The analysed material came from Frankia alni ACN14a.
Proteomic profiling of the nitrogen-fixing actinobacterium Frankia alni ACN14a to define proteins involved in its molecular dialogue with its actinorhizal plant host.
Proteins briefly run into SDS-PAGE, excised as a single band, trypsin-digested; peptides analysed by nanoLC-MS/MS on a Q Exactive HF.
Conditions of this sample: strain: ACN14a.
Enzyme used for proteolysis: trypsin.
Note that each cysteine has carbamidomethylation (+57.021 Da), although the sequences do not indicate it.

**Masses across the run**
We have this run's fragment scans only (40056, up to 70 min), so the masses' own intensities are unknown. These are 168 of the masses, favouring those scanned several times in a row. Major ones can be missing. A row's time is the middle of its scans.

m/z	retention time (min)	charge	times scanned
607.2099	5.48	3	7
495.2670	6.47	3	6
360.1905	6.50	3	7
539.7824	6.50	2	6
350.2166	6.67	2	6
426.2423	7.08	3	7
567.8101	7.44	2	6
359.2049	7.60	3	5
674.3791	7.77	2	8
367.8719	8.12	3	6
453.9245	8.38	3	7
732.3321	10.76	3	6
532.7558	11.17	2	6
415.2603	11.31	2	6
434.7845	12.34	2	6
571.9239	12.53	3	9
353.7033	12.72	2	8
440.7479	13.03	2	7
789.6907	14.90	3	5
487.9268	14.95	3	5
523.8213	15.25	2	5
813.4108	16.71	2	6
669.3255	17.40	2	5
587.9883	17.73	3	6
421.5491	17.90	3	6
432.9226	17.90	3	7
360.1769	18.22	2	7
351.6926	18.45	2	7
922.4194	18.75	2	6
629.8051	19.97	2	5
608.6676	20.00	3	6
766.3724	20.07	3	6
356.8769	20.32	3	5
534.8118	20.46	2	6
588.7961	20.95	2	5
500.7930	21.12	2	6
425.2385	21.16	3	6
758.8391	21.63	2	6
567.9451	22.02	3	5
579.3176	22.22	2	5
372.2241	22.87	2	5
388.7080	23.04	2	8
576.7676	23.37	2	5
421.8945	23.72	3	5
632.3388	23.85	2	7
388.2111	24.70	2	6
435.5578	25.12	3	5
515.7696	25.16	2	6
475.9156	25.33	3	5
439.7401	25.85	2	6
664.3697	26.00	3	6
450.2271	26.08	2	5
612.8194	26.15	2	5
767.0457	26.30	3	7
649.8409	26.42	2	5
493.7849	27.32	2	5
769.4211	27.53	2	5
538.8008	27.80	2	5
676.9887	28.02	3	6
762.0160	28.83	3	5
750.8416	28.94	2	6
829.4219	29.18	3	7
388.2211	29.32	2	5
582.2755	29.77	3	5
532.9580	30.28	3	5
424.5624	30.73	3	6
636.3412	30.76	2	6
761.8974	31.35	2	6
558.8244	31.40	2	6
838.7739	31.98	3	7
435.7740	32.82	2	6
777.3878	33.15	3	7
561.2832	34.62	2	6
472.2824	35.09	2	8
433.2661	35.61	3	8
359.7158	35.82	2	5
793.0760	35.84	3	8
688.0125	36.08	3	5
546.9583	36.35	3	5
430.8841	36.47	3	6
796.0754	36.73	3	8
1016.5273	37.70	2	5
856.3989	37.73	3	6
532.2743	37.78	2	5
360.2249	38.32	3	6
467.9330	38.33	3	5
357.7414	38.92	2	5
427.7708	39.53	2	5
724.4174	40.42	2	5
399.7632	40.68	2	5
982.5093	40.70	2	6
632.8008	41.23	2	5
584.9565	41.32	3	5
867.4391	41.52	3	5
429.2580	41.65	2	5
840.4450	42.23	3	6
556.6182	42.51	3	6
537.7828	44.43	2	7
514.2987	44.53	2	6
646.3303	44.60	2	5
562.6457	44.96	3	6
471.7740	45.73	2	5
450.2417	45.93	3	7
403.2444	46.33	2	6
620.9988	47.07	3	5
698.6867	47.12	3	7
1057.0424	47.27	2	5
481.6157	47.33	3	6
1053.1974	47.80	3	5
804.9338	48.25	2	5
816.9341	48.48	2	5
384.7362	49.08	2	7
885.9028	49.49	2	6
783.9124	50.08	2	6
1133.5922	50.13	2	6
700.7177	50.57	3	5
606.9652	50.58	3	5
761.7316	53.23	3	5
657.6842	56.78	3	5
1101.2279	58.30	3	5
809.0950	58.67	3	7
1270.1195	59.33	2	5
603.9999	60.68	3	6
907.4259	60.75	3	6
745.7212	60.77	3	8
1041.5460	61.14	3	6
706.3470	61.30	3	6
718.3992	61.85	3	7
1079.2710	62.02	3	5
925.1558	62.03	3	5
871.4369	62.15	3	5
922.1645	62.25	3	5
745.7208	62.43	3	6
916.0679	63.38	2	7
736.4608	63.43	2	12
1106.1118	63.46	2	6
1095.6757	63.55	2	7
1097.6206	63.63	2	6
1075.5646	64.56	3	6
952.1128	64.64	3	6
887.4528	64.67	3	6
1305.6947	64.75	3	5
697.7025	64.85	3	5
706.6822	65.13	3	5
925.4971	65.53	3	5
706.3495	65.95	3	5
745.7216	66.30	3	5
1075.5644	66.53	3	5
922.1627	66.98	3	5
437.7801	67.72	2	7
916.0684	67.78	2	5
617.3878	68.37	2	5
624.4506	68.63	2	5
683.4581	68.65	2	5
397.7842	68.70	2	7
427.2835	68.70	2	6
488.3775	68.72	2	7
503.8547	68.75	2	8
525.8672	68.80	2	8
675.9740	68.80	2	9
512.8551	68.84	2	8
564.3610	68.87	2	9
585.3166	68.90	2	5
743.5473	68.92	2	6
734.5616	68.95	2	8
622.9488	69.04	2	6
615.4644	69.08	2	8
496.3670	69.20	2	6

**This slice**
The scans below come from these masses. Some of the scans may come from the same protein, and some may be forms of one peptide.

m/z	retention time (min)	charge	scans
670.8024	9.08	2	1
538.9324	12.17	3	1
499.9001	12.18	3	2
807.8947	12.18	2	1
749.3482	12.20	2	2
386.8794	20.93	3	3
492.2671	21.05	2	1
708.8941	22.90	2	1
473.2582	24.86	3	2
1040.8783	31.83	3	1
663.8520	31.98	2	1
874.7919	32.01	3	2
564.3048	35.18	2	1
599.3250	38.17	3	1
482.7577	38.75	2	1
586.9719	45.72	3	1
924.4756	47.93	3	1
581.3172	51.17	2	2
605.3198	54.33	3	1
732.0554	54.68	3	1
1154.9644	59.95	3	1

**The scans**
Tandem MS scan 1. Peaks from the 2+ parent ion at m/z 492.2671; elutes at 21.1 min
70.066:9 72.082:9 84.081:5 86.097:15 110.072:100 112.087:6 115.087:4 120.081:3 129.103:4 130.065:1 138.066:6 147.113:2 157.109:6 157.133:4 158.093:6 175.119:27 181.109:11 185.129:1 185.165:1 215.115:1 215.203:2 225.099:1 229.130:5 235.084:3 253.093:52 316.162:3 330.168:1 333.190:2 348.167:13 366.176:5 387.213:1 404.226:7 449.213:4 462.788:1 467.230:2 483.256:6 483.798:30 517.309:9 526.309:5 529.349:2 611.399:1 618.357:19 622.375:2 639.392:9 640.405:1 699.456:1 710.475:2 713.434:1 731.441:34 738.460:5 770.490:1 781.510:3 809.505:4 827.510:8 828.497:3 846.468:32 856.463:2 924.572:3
Suggested sequence: HDLTLATGR (prob. 0.99)
Explained peaks:
imm(L/I)	86.097
imm(H)	110.072
imm(R-NH3)	112.087
y1-H2O	157.109
int. LA-CO	157.133
y1-NH3	158.093
y1	175.119
int. LA	185.129
y2-NH3	215.115
a2	225.099
b2-H2O	235.084
b2	253.093
y3-NH3	316.162
int. DLT	330.168
y3	333.190
b3-H2O	348.167
b3	366.176
y4	404.226
b4-H2O	449.213
b4	467.230
y5	517.309
y6	618.357
y7-H2O	713.434
y7	731.441
y8	846.468
Looks chimeric with: RGAAVALVAR (2+), giving b6 526.309, y5 529.349, b7 639.392, y7 699.456, b8 738.460, y8 770.490, b9 809.505, y9 827.510

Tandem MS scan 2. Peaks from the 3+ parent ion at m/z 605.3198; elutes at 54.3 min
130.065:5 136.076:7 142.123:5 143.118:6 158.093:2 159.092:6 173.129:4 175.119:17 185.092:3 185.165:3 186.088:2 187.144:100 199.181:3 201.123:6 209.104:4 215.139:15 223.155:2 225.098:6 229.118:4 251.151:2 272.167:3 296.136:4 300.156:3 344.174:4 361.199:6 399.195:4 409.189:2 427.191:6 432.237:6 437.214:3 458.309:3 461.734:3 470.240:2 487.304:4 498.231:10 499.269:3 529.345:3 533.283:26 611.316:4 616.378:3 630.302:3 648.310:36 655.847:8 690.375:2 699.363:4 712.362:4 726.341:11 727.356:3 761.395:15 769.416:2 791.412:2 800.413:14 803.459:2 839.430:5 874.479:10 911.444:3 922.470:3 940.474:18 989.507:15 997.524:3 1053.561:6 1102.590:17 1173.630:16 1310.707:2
Suggested sequence: TITTSHALDLLDTAWR (prob. 0.99)
Explained peaks:
y1-NH3	158.093
imm(W)	159.092
y1	175.119
a2	187.144
int. LD-CO	201.123
int. HA	209.104
b2	215.139
int. SH	225.098
int. LD	229.118
int. SHA	296.136
int. ALD	300.156
y2-NH3	344.174
y2	361.199
int. TTSH	427.191
y3	432.237
int. HALD	437.214
b9-H2O²⁺	461.734
y4	533.283
y5-H2O	630.302
y5	648.310
y11²⁺	655.847
y12²⁺	699.363
b7	712.362
y6	761.395
y14-H2O²⁺	791.412
y14²⁺	800.413
y7	874.479
b9-H2O	922.470
b9	940.474
y8	989.507
b10	1053.561
y9	1102.590
y10	1173.630

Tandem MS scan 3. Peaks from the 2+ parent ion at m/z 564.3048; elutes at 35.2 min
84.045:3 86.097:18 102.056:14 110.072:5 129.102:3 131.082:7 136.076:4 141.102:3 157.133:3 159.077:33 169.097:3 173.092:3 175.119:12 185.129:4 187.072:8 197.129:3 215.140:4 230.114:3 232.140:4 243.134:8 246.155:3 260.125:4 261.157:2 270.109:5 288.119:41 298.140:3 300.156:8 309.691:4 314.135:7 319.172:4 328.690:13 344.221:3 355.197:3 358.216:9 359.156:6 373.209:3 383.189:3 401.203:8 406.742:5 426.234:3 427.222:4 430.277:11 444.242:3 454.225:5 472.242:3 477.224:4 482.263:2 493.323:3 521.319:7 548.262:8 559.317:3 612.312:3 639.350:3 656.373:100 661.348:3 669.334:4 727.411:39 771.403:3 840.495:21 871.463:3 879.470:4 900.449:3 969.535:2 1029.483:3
Suggested sequence: TGELAPEALAR (prob. 0.99)
Explained peaks:
imm(E-H2O)	84.045
imm(L/I)	86.097
imm(E)	102.056
a2	131.082
int. AP-CO	141.102
int. LA-CO	157.133
b2	159.077
int. AP	169.097
y1	175.119
int. LA	185.129
int. GE	187.072
int. EL-CO	215.140
int. EL	243.134
y2	246.155
a3	260.125
b3-H2O	270.109
b3	288.119
int. APE	298.140
int. GEL	300.156
y6²⁺	328.690
a4	373.209
b4-H2O	383.189
b4	401.203
y4	430.277
b5	472.242
int. PEALA	482.263
y5	559.317
y6-NH3	639.350
y6	656.373
y7	727.411
y8	840.495
y9	969.535
Looks chimeric with: ARPPVPPPPIGPAPDGR (3+), giving y2 232.140, b5 521.319, y6 612.312, y7 669.334, y9 879.470

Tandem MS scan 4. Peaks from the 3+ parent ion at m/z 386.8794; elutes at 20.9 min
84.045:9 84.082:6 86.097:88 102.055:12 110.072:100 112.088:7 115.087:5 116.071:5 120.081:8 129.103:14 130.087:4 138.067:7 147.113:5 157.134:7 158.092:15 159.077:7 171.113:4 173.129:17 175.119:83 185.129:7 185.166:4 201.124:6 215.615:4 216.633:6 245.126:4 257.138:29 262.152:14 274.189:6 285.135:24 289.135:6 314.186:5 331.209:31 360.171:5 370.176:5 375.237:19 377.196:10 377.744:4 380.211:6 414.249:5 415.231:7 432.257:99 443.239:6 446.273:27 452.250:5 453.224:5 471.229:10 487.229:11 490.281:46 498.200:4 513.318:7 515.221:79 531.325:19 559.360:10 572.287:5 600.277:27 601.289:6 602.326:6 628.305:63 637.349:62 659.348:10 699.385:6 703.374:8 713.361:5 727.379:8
Suggested sequence: NRDELVTGVR (prob. 0.99)
Explained peaks:
imm(E-H2O)	84.045
imm(L/I)	86.097
imm(E)	102.055
imm(R-NH3)	112.088
y1-NH3	158.092
int. TG	159.077
int. VT-CO	173.129
y1	175.119
int. VT	201.124
y4²⁺	216.633
y2	274.189
y3-NH3	314.186
y3	331.209
y4-H2O	414.249
y4-NH3	415.231
y4	432.257
a4	487.229
b4-NH3	498.200
y5-H2O	513.318
b4	515.221
y5	531.325
b5	628.305
b6	727.379
Looks chimeric with: ERNAELALSR (3+), giving y2 262.152, y3 375.237, y4 446.273, b4 471.229, y5 559.360, b5 600.277, b6 713.361

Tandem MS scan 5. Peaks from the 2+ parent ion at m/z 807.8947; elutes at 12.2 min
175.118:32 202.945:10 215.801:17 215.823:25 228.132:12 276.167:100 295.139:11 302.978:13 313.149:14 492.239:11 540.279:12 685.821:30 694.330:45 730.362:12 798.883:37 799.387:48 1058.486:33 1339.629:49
Suggested sequence: VGAPSQPGASDRSETR (prob. 0.90)
Explained peaks:
y1	175.118
b3	228.132
y2	276.167
int. PSQ-H2O	295.139
int. PSQ	313.149
y4	492.239
b6	540.279
y13-NH3²⁺	685.821
y13²⁺	694.330
parent-H2O²⁺	798.883
parent-NH3²⁺	799.387
y10-NH3	1058.486
b14	1339.629

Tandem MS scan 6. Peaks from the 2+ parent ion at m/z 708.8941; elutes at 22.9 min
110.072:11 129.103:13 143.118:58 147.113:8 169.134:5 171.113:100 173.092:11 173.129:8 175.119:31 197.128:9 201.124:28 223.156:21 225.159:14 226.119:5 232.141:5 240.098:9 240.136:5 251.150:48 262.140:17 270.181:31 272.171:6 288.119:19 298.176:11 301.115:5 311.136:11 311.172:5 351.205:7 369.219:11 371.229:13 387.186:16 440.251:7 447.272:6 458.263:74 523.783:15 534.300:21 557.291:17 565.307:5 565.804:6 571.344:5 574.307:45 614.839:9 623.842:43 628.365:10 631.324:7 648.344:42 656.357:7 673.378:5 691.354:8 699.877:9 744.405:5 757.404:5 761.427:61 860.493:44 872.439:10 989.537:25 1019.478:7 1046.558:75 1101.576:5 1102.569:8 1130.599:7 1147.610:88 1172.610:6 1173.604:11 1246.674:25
Suggested sequence: AVVTGEVLNGSSKR (prob. 0.99)
Explained peaks:
a2	143.118
b2	171.113
int. VT-CO	173.129
y1	175.119
int. VT	201.124
b3	270.181
int. TGE	288.119
b4	371.229
int. VTGE	387.186
y10²⁺	523.783
y5	534.300
b6	557.291
y11-H2O²⁺	565.307
y11-H2O²⁺ iso1	565.804
y11²⁺	574.307
y12-H2O²⁺	614.839
y12²⁺	623.842
a7	628.365
y6	648.344
b7	656.357
y13²⁺	673.378
y7-NH3	744.405
y7	761.427
y8	860.493
y9	989.537
y10	1046.558
y11	1147.610
y12	1246.674

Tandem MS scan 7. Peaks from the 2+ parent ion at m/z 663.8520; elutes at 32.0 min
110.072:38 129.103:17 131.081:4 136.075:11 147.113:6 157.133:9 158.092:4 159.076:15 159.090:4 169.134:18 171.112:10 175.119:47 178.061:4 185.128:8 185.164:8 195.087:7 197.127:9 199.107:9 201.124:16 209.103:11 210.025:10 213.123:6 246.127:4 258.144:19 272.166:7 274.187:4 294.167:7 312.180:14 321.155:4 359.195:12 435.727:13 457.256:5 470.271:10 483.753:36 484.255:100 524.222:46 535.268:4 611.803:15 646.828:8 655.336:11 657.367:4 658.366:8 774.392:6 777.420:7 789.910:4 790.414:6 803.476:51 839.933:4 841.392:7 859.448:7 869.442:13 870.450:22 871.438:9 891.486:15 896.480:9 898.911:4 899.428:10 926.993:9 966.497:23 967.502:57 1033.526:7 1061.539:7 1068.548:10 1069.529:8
Suggested sequence: HRDDPLFTGLR (prob. 0.80) or none of these (prob. 0.20)
Explained peaks:
imm(H)	110.072
y1-NH3	158.092
y1	175.119
b2	294.167
b4	524.222
parent-NH3²⁺	655.336
y7	803.476
y9	1033.526
Looks chimeric with: SAVTPPDSLGPAGR (2+), giving b2 159.076, b3 258.144, b4 359.195, y7 657.367, y9 869.442, y10 966.497

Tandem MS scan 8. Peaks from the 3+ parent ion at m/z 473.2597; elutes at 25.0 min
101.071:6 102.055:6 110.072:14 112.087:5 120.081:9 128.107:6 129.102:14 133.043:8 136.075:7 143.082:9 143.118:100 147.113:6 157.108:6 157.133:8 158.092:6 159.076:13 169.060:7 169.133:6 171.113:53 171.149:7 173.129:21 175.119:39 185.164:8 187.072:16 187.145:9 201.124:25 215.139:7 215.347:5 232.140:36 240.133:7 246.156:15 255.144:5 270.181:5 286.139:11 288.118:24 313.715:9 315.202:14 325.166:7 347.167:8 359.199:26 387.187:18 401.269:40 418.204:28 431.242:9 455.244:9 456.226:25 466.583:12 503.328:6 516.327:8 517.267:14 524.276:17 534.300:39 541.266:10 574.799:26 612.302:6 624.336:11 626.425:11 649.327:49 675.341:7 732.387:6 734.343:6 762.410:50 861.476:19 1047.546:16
Against scan 6, this peptide measures about 0.98 Da heavier. The peaks in common include scan 6's b2, b3, y1 and y5. Shifted by that mass, divided by the ion's charge: scan 6's y6 to 649.327, y7 to 762.410, y8 to 861.476, y10 to 1047.546, y10²⁺ to 524.276.
Suggested sequence: AVVTGEVLN[Deamidated]GSSKR (prob. 0.99)
Explained peaks:
imm(E)	102.055
imm(R-NH3)	112.087
a2	143.118
y1-H2O	157.108
y1-NH3	158.092
int. TG	159.076
int. GE-H2O	169.060
b2	171.113
int. VT-CO	173.129
y1	175.119
int. GE	187.072
int. VT	201.124
b3	270.181
int. GEV	286.139
int. TGE	288.118
y6²⁺	325.166
int. VTGE	387.187
y8²⁺	431.242
y10²⁺	524.276
y5	534.300
y11²⁺	574.799
y12²⁺	624.336
y6	649.327
y7	762.410
y8	861.476
y10	1047.546

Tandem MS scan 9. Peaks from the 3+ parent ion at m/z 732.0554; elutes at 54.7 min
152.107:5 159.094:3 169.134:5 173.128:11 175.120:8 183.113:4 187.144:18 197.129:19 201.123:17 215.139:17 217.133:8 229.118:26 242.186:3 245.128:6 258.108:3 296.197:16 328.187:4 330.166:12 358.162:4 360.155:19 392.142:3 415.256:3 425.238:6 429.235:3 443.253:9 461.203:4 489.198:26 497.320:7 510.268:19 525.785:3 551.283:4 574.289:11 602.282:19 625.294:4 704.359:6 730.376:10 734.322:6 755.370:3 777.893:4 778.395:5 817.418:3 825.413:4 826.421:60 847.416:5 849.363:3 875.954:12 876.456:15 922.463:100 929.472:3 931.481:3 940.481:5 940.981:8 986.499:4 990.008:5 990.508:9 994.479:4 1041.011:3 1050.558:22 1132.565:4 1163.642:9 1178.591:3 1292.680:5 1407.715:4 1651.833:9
Suggested sequence: unidentified

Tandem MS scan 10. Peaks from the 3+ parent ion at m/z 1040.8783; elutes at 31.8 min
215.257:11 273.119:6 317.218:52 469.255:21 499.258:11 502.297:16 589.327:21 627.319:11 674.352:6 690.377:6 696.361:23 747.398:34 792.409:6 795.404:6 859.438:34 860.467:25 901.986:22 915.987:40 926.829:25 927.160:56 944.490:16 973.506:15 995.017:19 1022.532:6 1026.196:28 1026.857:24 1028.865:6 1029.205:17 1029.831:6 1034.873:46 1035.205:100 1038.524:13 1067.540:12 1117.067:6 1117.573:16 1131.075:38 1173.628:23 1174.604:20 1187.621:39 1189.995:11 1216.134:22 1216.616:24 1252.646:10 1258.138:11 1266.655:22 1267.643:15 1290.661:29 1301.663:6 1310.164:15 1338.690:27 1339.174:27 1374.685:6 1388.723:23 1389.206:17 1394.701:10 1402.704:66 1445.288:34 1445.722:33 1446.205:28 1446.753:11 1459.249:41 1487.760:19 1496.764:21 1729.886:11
Suggested sequence: GGLDRQPGRPGAAGTPTQLGTSGQLGTSGQLGK (prob. 0.99)
Explained peaks:
int. SGQ	273.119
y3	317.218
b9²⁺	469.255
b5	499.258
y5	502.297
y6	589.327
b6	627.319
y7	690.377
b15²⁺	696.361
y8	747.398
b17²⁺	795.404
b18²⁺	859.438
y9	860.467
b19²⁺	915.987
b20²⁺	944.490
b21²⁺	995.017
parent-H2O³⁺	1034.873
parent-NH3³⁺	1035.205
b22²⁺	1038.524
b24²⁺	1131.075
b25²⁺	1187.621
b26²⁺	1216.134
b13-NH3	1216.616
b27-NH3²⁺	1258.138
b27²⁺	1266.655
b14	1290.661
b28-NH3²⁺	1301.663
b28²⁺	1310.164
b29²⁺	1338.690
b15-NH3	1374.685
b30²⁺	1402.704
b31²⁺	1459.249
b32²⁺	1487.760
y18	1729.886

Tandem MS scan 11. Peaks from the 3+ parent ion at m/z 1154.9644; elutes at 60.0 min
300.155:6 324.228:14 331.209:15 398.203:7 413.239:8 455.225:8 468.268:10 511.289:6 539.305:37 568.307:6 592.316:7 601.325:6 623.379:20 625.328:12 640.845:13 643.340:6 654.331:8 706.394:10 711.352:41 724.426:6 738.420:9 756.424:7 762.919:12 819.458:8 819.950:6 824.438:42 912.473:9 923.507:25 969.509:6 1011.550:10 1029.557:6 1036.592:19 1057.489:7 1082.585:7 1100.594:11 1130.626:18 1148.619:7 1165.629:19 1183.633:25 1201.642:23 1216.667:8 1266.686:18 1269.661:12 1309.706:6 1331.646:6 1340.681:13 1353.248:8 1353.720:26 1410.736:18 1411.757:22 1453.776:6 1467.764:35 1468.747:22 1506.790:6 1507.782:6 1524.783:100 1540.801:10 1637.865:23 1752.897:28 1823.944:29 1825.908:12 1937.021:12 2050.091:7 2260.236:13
Suggested sequence: IGLSGTGGLSSVATPILLADIGGGSTELVLGDAHGVR picked at isotope +2 (prob. 0.99)
Explained peaks:
int. LAD	300.155
int. PIL	324.228
y3	331.209
int. LLAD	413.239
y4	468.268
b6-H2O	511.289
y5	539.305
b7-H2O	568.307
int. PILLAD	623.379
b8-H2O	625.328
b8	643.340
y6	654.331
y7	711.352
b9-H2O	738.420
b9	756.424
y8	824.438
y19²⁺	912.473
y9	923.507
b12-H2O	1011.550
b12	1029.557
y10	1036.592
b13-H2O	1082.585
b13	1100.594
y23²⁺	1130.626
parent-NH3³⁺	1148.619
y11	1165.629
b14-H2O	1183.633
b14	1201.642
y25²⁺	1216.667
y12	1266.686
y27²⁺	1309.706
y28²⁺	1353.248
y13	1353.720
y14	1410.736
b16	1411.757
y15	1467.764
y16-H2O	1506.790
y16-H2O iso1	1507.782
y16	1524.783
y17	1637.865
y18	1752.897
y19	1823.944
y20	1937.021
y21	2050.091
y23	2260.236

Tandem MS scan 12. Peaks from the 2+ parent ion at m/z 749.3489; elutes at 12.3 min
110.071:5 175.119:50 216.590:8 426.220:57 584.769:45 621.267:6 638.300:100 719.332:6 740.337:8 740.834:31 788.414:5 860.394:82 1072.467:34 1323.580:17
Suggested sequence: ITDCVRDPDNHR (prob. 0.90)
Explained peaks:
imm(H)	110.071
y1	175.119
y3	426.220
y9²⁺	584.769
y5-NH3	621.267
y5	638.300
parent-H2O²⁺	740.337
parent-NH3²⁺	740.834
b7	860.394
b9	1072.467
b11	1323.580

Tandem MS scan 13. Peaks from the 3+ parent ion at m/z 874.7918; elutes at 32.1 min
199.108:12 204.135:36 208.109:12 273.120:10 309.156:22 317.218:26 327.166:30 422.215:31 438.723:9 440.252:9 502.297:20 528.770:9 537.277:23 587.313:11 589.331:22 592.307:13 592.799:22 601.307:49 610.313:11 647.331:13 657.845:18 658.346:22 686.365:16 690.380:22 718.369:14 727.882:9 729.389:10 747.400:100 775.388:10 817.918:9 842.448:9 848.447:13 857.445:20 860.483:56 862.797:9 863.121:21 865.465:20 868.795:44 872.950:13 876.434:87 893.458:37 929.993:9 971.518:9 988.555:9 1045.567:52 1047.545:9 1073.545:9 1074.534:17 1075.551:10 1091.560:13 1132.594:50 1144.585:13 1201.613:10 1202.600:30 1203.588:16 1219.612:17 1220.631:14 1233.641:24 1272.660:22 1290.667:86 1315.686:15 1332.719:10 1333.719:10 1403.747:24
Relative to scan 10, this peptide measures about 498.26 Da lighter. Recurring here: that scan's y3, y5, y6, y7, y8 and y9. Moved by the same mass, divided by the ion's charge: that scan's b18²⁺ to 610.313 (b13²⁺ here).
Suggested sequence: QPGRPGAAGTPTQLGTSGQLGTSGQLGK (prob. 0.99)
Explained peaks:
int. TP	199.108
y2	204.135
b2-H2O	208.109
int. SGQ	273.120
int. PTQ-H2O	309.156
y3	317.218
int. PTQ	327.166
b4-NH3	422.215
b10-NH3²⁺	438.723
int. PTQL	440.252
y5	502.297
b12-H2O²⁺	537.277
y6	589.331
b13-H2O²⁺	601.307
b13²⁺	610.313
b7-NH3	647.331
b14-H2O²⁺	657.845
b14-NH3²⁺	658.346
b15-H2O²⁺	686.365
y7	690.380
b8-NH3	718.369
y8-H2O	729.389
y8	747.400
b9-NH3	775.388
b18²⁺	817.918
y9	860.483
y18²⁺	865.465
parent-H2O³⁺	868.795
b19-H2O²⁺	872.950
b10-NH3	876.434
b10	893.458
y10-NH3	971.518
y10	988.555
y11	1045.567
b12-H2O	1073.545
b12-NH3	1074.534
b12	1091.560
y12	1132.594
b25-H2O²⁺	1144.585
b13-H2O	1201.613
b13-NH3	1202.600
b13	1219.612
y13	1233.641
y14-H2O	1272.660
y14	1290.667
b14-NH3	1315.686
b14	1332.719
b14 iso1	1333.719
y15	1403.747

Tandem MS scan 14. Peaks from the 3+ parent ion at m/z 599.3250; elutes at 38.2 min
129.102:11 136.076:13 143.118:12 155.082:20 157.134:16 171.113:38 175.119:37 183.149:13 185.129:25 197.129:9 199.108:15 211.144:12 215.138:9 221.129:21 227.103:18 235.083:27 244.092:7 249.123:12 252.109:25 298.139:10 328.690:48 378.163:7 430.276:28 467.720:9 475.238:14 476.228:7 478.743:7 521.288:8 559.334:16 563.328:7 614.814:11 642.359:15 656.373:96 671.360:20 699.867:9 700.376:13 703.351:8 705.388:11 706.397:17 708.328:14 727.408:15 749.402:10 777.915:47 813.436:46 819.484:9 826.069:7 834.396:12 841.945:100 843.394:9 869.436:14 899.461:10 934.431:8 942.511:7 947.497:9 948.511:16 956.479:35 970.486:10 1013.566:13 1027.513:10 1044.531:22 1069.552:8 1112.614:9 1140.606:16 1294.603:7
Relative to scan 3, the neutral mass is about 668.36 Da heavier. Shared peaks include scan 3's y1, y4, y6, y6²⁺ and y7. Shifted by that mass: scan 3's b3 to 956.479 (b10 here), b4 to 1069.552 (b11 here), b5 to 1140.606 (b12 here).
Suggested sequence: LGAGVDRTGELAPEALAR (prob. 0.99)
Explained peaks:
a2	143.118
int. LA-CO	157.134
b2	171.113
y1	175.119
int. LA	185.129
int. PE-CO	199.108
int. PE	227.103
int. APE	298.139
y6²⁺	328.690
y4	430.276
b10²⁺	478.743
y12²⁺	642.359
y6	656.373
y13²⁺	699.867
y7	727.408
y14²⁺	749.402
y15²⁺	777.915
y16²⁺	813.436
y17²⁺	841.945
b10	956.479
b11	1069.552
b12	1140.606

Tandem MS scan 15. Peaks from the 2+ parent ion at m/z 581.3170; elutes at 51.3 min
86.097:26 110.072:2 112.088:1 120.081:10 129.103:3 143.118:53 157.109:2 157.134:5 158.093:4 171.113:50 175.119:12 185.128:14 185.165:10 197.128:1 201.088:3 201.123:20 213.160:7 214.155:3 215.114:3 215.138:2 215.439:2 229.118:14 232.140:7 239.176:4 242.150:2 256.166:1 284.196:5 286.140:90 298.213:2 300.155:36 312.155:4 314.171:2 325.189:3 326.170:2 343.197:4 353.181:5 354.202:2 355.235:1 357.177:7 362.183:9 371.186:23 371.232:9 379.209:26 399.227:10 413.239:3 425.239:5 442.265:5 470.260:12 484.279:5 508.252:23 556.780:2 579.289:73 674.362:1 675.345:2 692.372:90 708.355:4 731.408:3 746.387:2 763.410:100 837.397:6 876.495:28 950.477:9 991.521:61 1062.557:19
Suggested sequence: VALADDAALFR (prob. 0.99)
Explained peaks:
imm(L/I)	86.097
imm(R-NH3)	112.088
imm(F)	120.081
a2	143.118
y1-H2O	157.109
y1-NH3	158.093
b2	171.113
y1	175.119
int. ALA	256.166
b3	284.196
int. LAD	300.155
b4	355.235
a5	442.265
b5	470.260
y6-H2O	674.362
y6-NH3	675.345
y6	692.372
y9	991.521
y10	1062.557

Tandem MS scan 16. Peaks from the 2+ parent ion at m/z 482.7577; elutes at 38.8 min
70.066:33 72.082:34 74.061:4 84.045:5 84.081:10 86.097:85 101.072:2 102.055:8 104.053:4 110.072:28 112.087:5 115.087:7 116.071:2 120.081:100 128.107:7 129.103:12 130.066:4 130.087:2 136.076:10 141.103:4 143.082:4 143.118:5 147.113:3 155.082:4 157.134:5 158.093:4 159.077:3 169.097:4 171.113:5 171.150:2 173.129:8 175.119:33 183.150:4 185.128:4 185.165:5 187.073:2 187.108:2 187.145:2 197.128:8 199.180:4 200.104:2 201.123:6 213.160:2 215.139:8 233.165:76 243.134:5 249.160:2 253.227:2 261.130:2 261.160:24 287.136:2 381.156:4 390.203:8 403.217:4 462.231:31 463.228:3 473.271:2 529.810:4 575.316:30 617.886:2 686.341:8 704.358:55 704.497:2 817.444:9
Suggested sequence: FLEIGTER (prob. 0.99)
Explained peaks:
imm(T)	74.061
imm(E-H2O)	84.045
imm(L/I)	86.097
imm(E)	102.055
imm(R-NH3)	112.087
imm(F)	120.081
int. IG-CO	143.118
y1-NH3	158.093
int. GT	159.077
int. IG	171.113
y1	175.119
int. LE-CO	215.139
a2	233.165
int. LE	243.134
b2	261.160
y2-NH3	287.136
b3	390.203
y4	462.231
y5	575.316
y6-H2O	686.341
y6	704.358
y7	817.444

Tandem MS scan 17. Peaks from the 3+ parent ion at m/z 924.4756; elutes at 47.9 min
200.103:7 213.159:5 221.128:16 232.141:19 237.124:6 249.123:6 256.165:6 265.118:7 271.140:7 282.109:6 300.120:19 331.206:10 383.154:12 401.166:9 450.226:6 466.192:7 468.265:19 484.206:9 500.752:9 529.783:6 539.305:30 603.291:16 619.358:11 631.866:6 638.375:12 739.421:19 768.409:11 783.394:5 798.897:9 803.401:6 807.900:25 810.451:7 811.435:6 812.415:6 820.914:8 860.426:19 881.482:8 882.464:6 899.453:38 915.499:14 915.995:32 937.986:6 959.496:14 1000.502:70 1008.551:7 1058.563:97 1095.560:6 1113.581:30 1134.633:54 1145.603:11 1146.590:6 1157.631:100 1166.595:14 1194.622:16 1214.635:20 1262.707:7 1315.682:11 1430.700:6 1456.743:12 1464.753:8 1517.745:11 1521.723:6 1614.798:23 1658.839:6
Suggested sequence: TFTIRPVGADVPSDTTLTCTVAHVGR (prob. 0.99)
Explained peaks:
a2	221.128
y2	232.141
b2	249.123
int. PSD-H2O	282.109
int. PSD	300.120
y3	331.206
int. PSDT	401.166
y8²⁺	450.226
y4	468.265
y9²⁺	500.752
b10²⁺	529.783
y5	539.305
b5	619.358
y6	638.375
y7	739.421
y15-H2O²⁺	798.897
y15²⁺	807.900
b16-H2O²⁺	820.914
y8	899.453
y9	1000.502
b10	1058.563
y10-H2O	1095.560
y10	1113.581
y22-NH3²⁺	1146.590
b11	1157.631
y11	1214.635
y12	1315.682
y13	1430.700
b14	1456.743
y14	1517.745
y15	1614.798
b16	1658.839

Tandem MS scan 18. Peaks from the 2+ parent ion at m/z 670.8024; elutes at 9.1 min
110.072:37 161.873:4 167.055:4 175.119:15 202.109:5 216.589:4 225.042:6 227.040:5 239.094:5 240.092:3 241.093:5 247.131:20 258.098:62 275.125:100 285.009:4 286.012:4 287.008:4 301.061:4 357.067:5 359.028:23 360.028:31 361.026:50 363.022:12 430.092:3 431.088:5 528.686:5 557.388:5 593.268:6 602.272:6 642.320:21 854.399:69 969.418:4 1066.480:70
Suggested sequence: HHPDPDASPPDR (prob. 0.99)
Explained peaks:
imm(H)	110.072
y1	175.119
a2	247.131
b2	275.125
y11-H2O²⁺	593.268
y11²⁺	602.272
y6	642.320
y8	854.399
y9	969.418
y10	1066.480

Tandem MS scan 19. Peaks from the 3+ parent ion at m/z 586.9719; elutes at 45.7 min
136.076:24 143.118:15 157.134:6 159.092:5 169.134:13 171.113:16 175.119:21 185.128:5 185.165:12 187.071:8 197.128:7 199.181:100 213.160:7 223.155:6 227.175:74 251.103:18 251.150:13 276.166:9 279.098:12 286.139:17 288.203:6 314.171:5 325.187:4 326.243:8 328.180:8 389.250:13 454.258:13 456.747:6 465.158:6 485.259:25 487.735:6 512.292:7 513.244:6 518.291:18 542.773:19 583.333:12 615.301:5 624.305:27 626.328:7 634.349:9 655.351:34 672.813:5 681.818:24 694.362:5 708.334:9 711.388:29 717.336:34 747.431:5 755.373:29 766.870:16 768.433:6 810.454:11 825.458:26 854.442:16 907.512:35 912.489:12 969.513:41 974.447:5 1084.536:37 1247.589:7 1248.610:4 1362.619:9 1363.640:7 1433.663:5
Suggested sequence: LLVADYDGSGLHELTR (prob. 0.99)
Explained peaks:
imm(Y)	136.076
int. VA-CO	143.118
int. VA	171.113
y1	175.119
int. LV-CO	185.165
int. AD	187.071
a2	199.181
int. LV	213.160
b2	227.175
int. DY-CO	251.103
y2	276.166
int. DY	279.098
int. VAD	286.139
b3	326.243
y5²⁺	328.180
y3	389.250
y8²⁺	456.747
int. ADYD	465.158
y9²⁺	485.259
y4	518.291
y10²⁺	542.773
y11-H2O²⁺	615.301
y11²⁺	624.305
y5	655.351
y12-H2O²⁺	672.813
y12²⁺	681.818
y13-H2O²⁺	708.334
y13²⁺	717.336
y14²⁺	766.870
y6	768.433
y7	825.458
y8	912.489
y9	969.513
y10	1084.536
y11	1247.589
y12	1362.619
y13	1433.663
Looks chimeric with: HLFDLEVPVQATHVR (3+), giving b2 251.150, y4 512.292, b4 513.244, y5 583.333, b5 626.328, y6 711.388, b6 755.373, y7 810.454, b7 854.442, y8 907.512

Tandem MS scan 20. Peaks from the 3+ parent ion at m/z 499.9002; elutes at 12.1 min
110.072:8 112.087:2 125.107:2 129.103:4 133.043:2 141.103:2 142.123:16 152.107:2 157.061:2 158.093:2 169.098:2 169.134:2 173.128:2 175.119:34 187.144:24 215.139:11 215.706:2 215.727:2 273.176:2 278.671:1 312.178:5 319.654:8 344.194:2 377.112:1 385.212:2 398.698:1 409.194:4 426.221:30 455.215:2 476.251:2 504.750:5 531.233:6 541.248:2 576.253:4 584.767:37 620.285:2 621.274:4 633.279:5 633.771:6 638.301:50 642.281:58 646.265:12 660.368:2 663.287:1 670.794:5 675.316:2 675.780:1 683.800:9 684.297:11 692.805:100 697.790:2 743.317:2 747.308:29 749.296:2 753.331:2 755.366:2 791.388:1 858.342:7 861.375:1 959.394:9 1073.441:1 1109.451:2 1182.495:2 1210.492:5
The same neutral mass as scan 12, in a different charge state and at about the same time. The peaks in common include that scan's y1, y3, y5 and y9²⁺.
Suggested sequence: ITDCVRDPDNHR (prob. 0.99)
Explained peaks:
imm(H)	110.072
imm(R-NH3)	112.087
imm(C(cam))	133.043
y1-NH3	158.093
y1	175.119
a2	187.144
b2	215.139
y2	312.178
y5²⁺	319.654
int. TDC	377.112
y3-NH3	409.194
y3	426.221
y7²⁺	455.215
y8²⁺	504.750
int. DCVR	531.233
y4	541.248
y9-NH3²⁺	576.253
y9²⁺	584.767
y5-H2O	620.285
y5-NH3	621.274
y10-H2O²⁺	633.279
y10-NH3²⁺	633.771
y5	638.301
y10²⁺	642.281
y11-H2O²⁺	683.800
y11-NH3²⁺	684.297
y11²⁺	692.805
y6	753.331

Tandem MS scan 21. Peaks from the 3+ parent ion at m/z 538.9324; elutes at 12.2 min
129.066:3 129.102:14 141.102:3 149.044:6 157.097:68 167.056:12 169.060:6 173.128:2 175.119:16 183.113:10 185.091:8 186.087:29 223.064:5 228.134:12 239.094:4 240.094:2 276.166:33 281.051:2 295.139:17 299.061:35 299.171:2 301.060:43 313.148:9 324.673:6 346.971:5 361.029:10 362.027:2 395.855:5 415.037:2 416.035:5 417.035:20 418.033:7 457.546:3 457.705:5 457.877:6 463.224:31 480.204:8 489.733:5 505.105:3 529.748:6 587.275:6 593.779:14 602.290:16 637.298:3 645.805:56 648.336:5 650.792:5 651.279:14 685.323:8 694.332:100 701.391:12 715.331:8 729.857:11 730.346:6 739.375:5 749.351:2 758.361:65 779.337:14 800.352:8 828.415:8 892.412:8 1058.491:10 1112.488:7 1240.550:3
Same neutral mass as scan 5, in a different charge state and at about the same time. Recurring here: scan 5's b3, y1, y2 and y13²⁺.
Suggested sequence: VGAPSQPGASDRSETR (prob. 0.99)
Explained peaks:
int. GA	129.066
a2	129.102
b2	157.097
y1	175.119
int. PS	185.091
b3	228.134
y2	276.166
int. PSQ-H2O	295.139
int. PSQ	313.148
y5²⁺	324.673
y13³⁺	463.224
y9²⁺	489.733
y10-NH3²⁺	529.748
y11-NH3²⁺	593.779
y11²⁺	602.290
y12-NH3²⁺	637.298
y12²⁺	645.805
y5	648.336
y13-H2O²⁺	685.323
y13²⁺	694.332
y14²⁺	729.857
y15-H2O²⁺	749.351
y15²⁺	758.361
y10-NH3	1058.491

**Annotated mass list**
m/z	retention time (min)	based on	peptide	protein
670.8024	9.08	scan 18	HHPDPDASPPDR	Uncharacterized protein (Q0RJX2)
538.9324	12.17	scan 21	VGAPSQPGASDRSETR	gppA
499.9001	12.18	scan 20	ITDCVRDPDNHR	Uncharacterized protein (Q0RQ72)
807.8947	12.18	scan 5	VGAPSQPGASDRSETR	gppA
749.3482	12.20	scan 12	ITDCVRDPDNHR	Uncharacterized protein (Q0RQ72)
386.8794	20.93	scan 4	NRDELVTGVR	gppA
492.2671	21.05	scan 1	HDLTLATGR	Uncharacterized protein (Q0RJX2)
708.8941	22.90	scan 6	AVVTGEVLNGSSKR	Uncharacterized protein (Q0RQ72)
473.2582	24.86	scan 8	AVVTGEVLN[Deamidated]GSSKR	Uncharacterized protein (Q0RQ72)
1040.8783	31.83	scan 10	GGLDRQPGRPGAAGTPTQLGTSGQLGTSGQLGK	gppA
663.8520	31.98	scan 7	HRDDPLFTGLR (uncertain)	Uncharacterized protein (Q0RJX2), if the peptide is right
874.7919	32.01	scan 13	QPGRPGAAGTPTQLGTSGQLGTSGQLGK	gppA
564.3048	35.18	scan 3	TGELAPEALAR	gppA
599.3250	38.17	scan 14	LGAGVDRTGELAPEALAR	gppA
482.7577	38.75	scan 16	FLEIGTER	Transcriptional regulator (Q0RKP4)
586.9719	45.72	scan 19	LLVADYDGSGLHELTR	gppA
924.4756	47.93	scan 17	TFTIRPVGADVPSDTTLTCTVAHVGR	Uncharacterized protein (Q0RQ72)
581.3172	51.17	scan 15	VALADDAALFR	Transcriptional regulator (Q0RKP4)
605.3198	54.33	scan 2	TITTSHALDLLDTAWR	Uncharacterized protein (Q0RJX2)
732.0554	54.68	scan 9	not assigned	-
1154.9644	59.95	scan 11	IGLSGTGGLSSVATPILLADIGGGSTELVLGDAHGVR picked at isotope +2	gppA

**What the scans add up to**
- Scans 1, 2 and 18: 3 peptides of Uncharacterized protein (FRAAL3545, Q0RJX2). These scans cover residues 144-152, 219-234 and 429-440 of its 444 residues. Scan 7 may belong here too.
- Scans 3, 4, 5, 10, 11, 13, 14, 19 and 21: 8 peptides of Guanosine pentaphosphatase, also has exopolyphosphatase activity (gppA, Q0RCH1). These scans cover residues 16-31, 38-55, 88-97, 137-152 and 168-237 of its 437 residues.
- Scans 6, 8, 12, 17 and 20: 3 peptides of Uncharacterized protein (FRAAL1649, Q0RQ72). These scans cover residues 20-45 and 78-103 of its 107 residues.
- Scans 15 and 16: 2 peptides of Transcriptional regulator (FRAAL3267, Q0RKP4). These scans cover residues 3-13 and 93-100 of its 220 residues.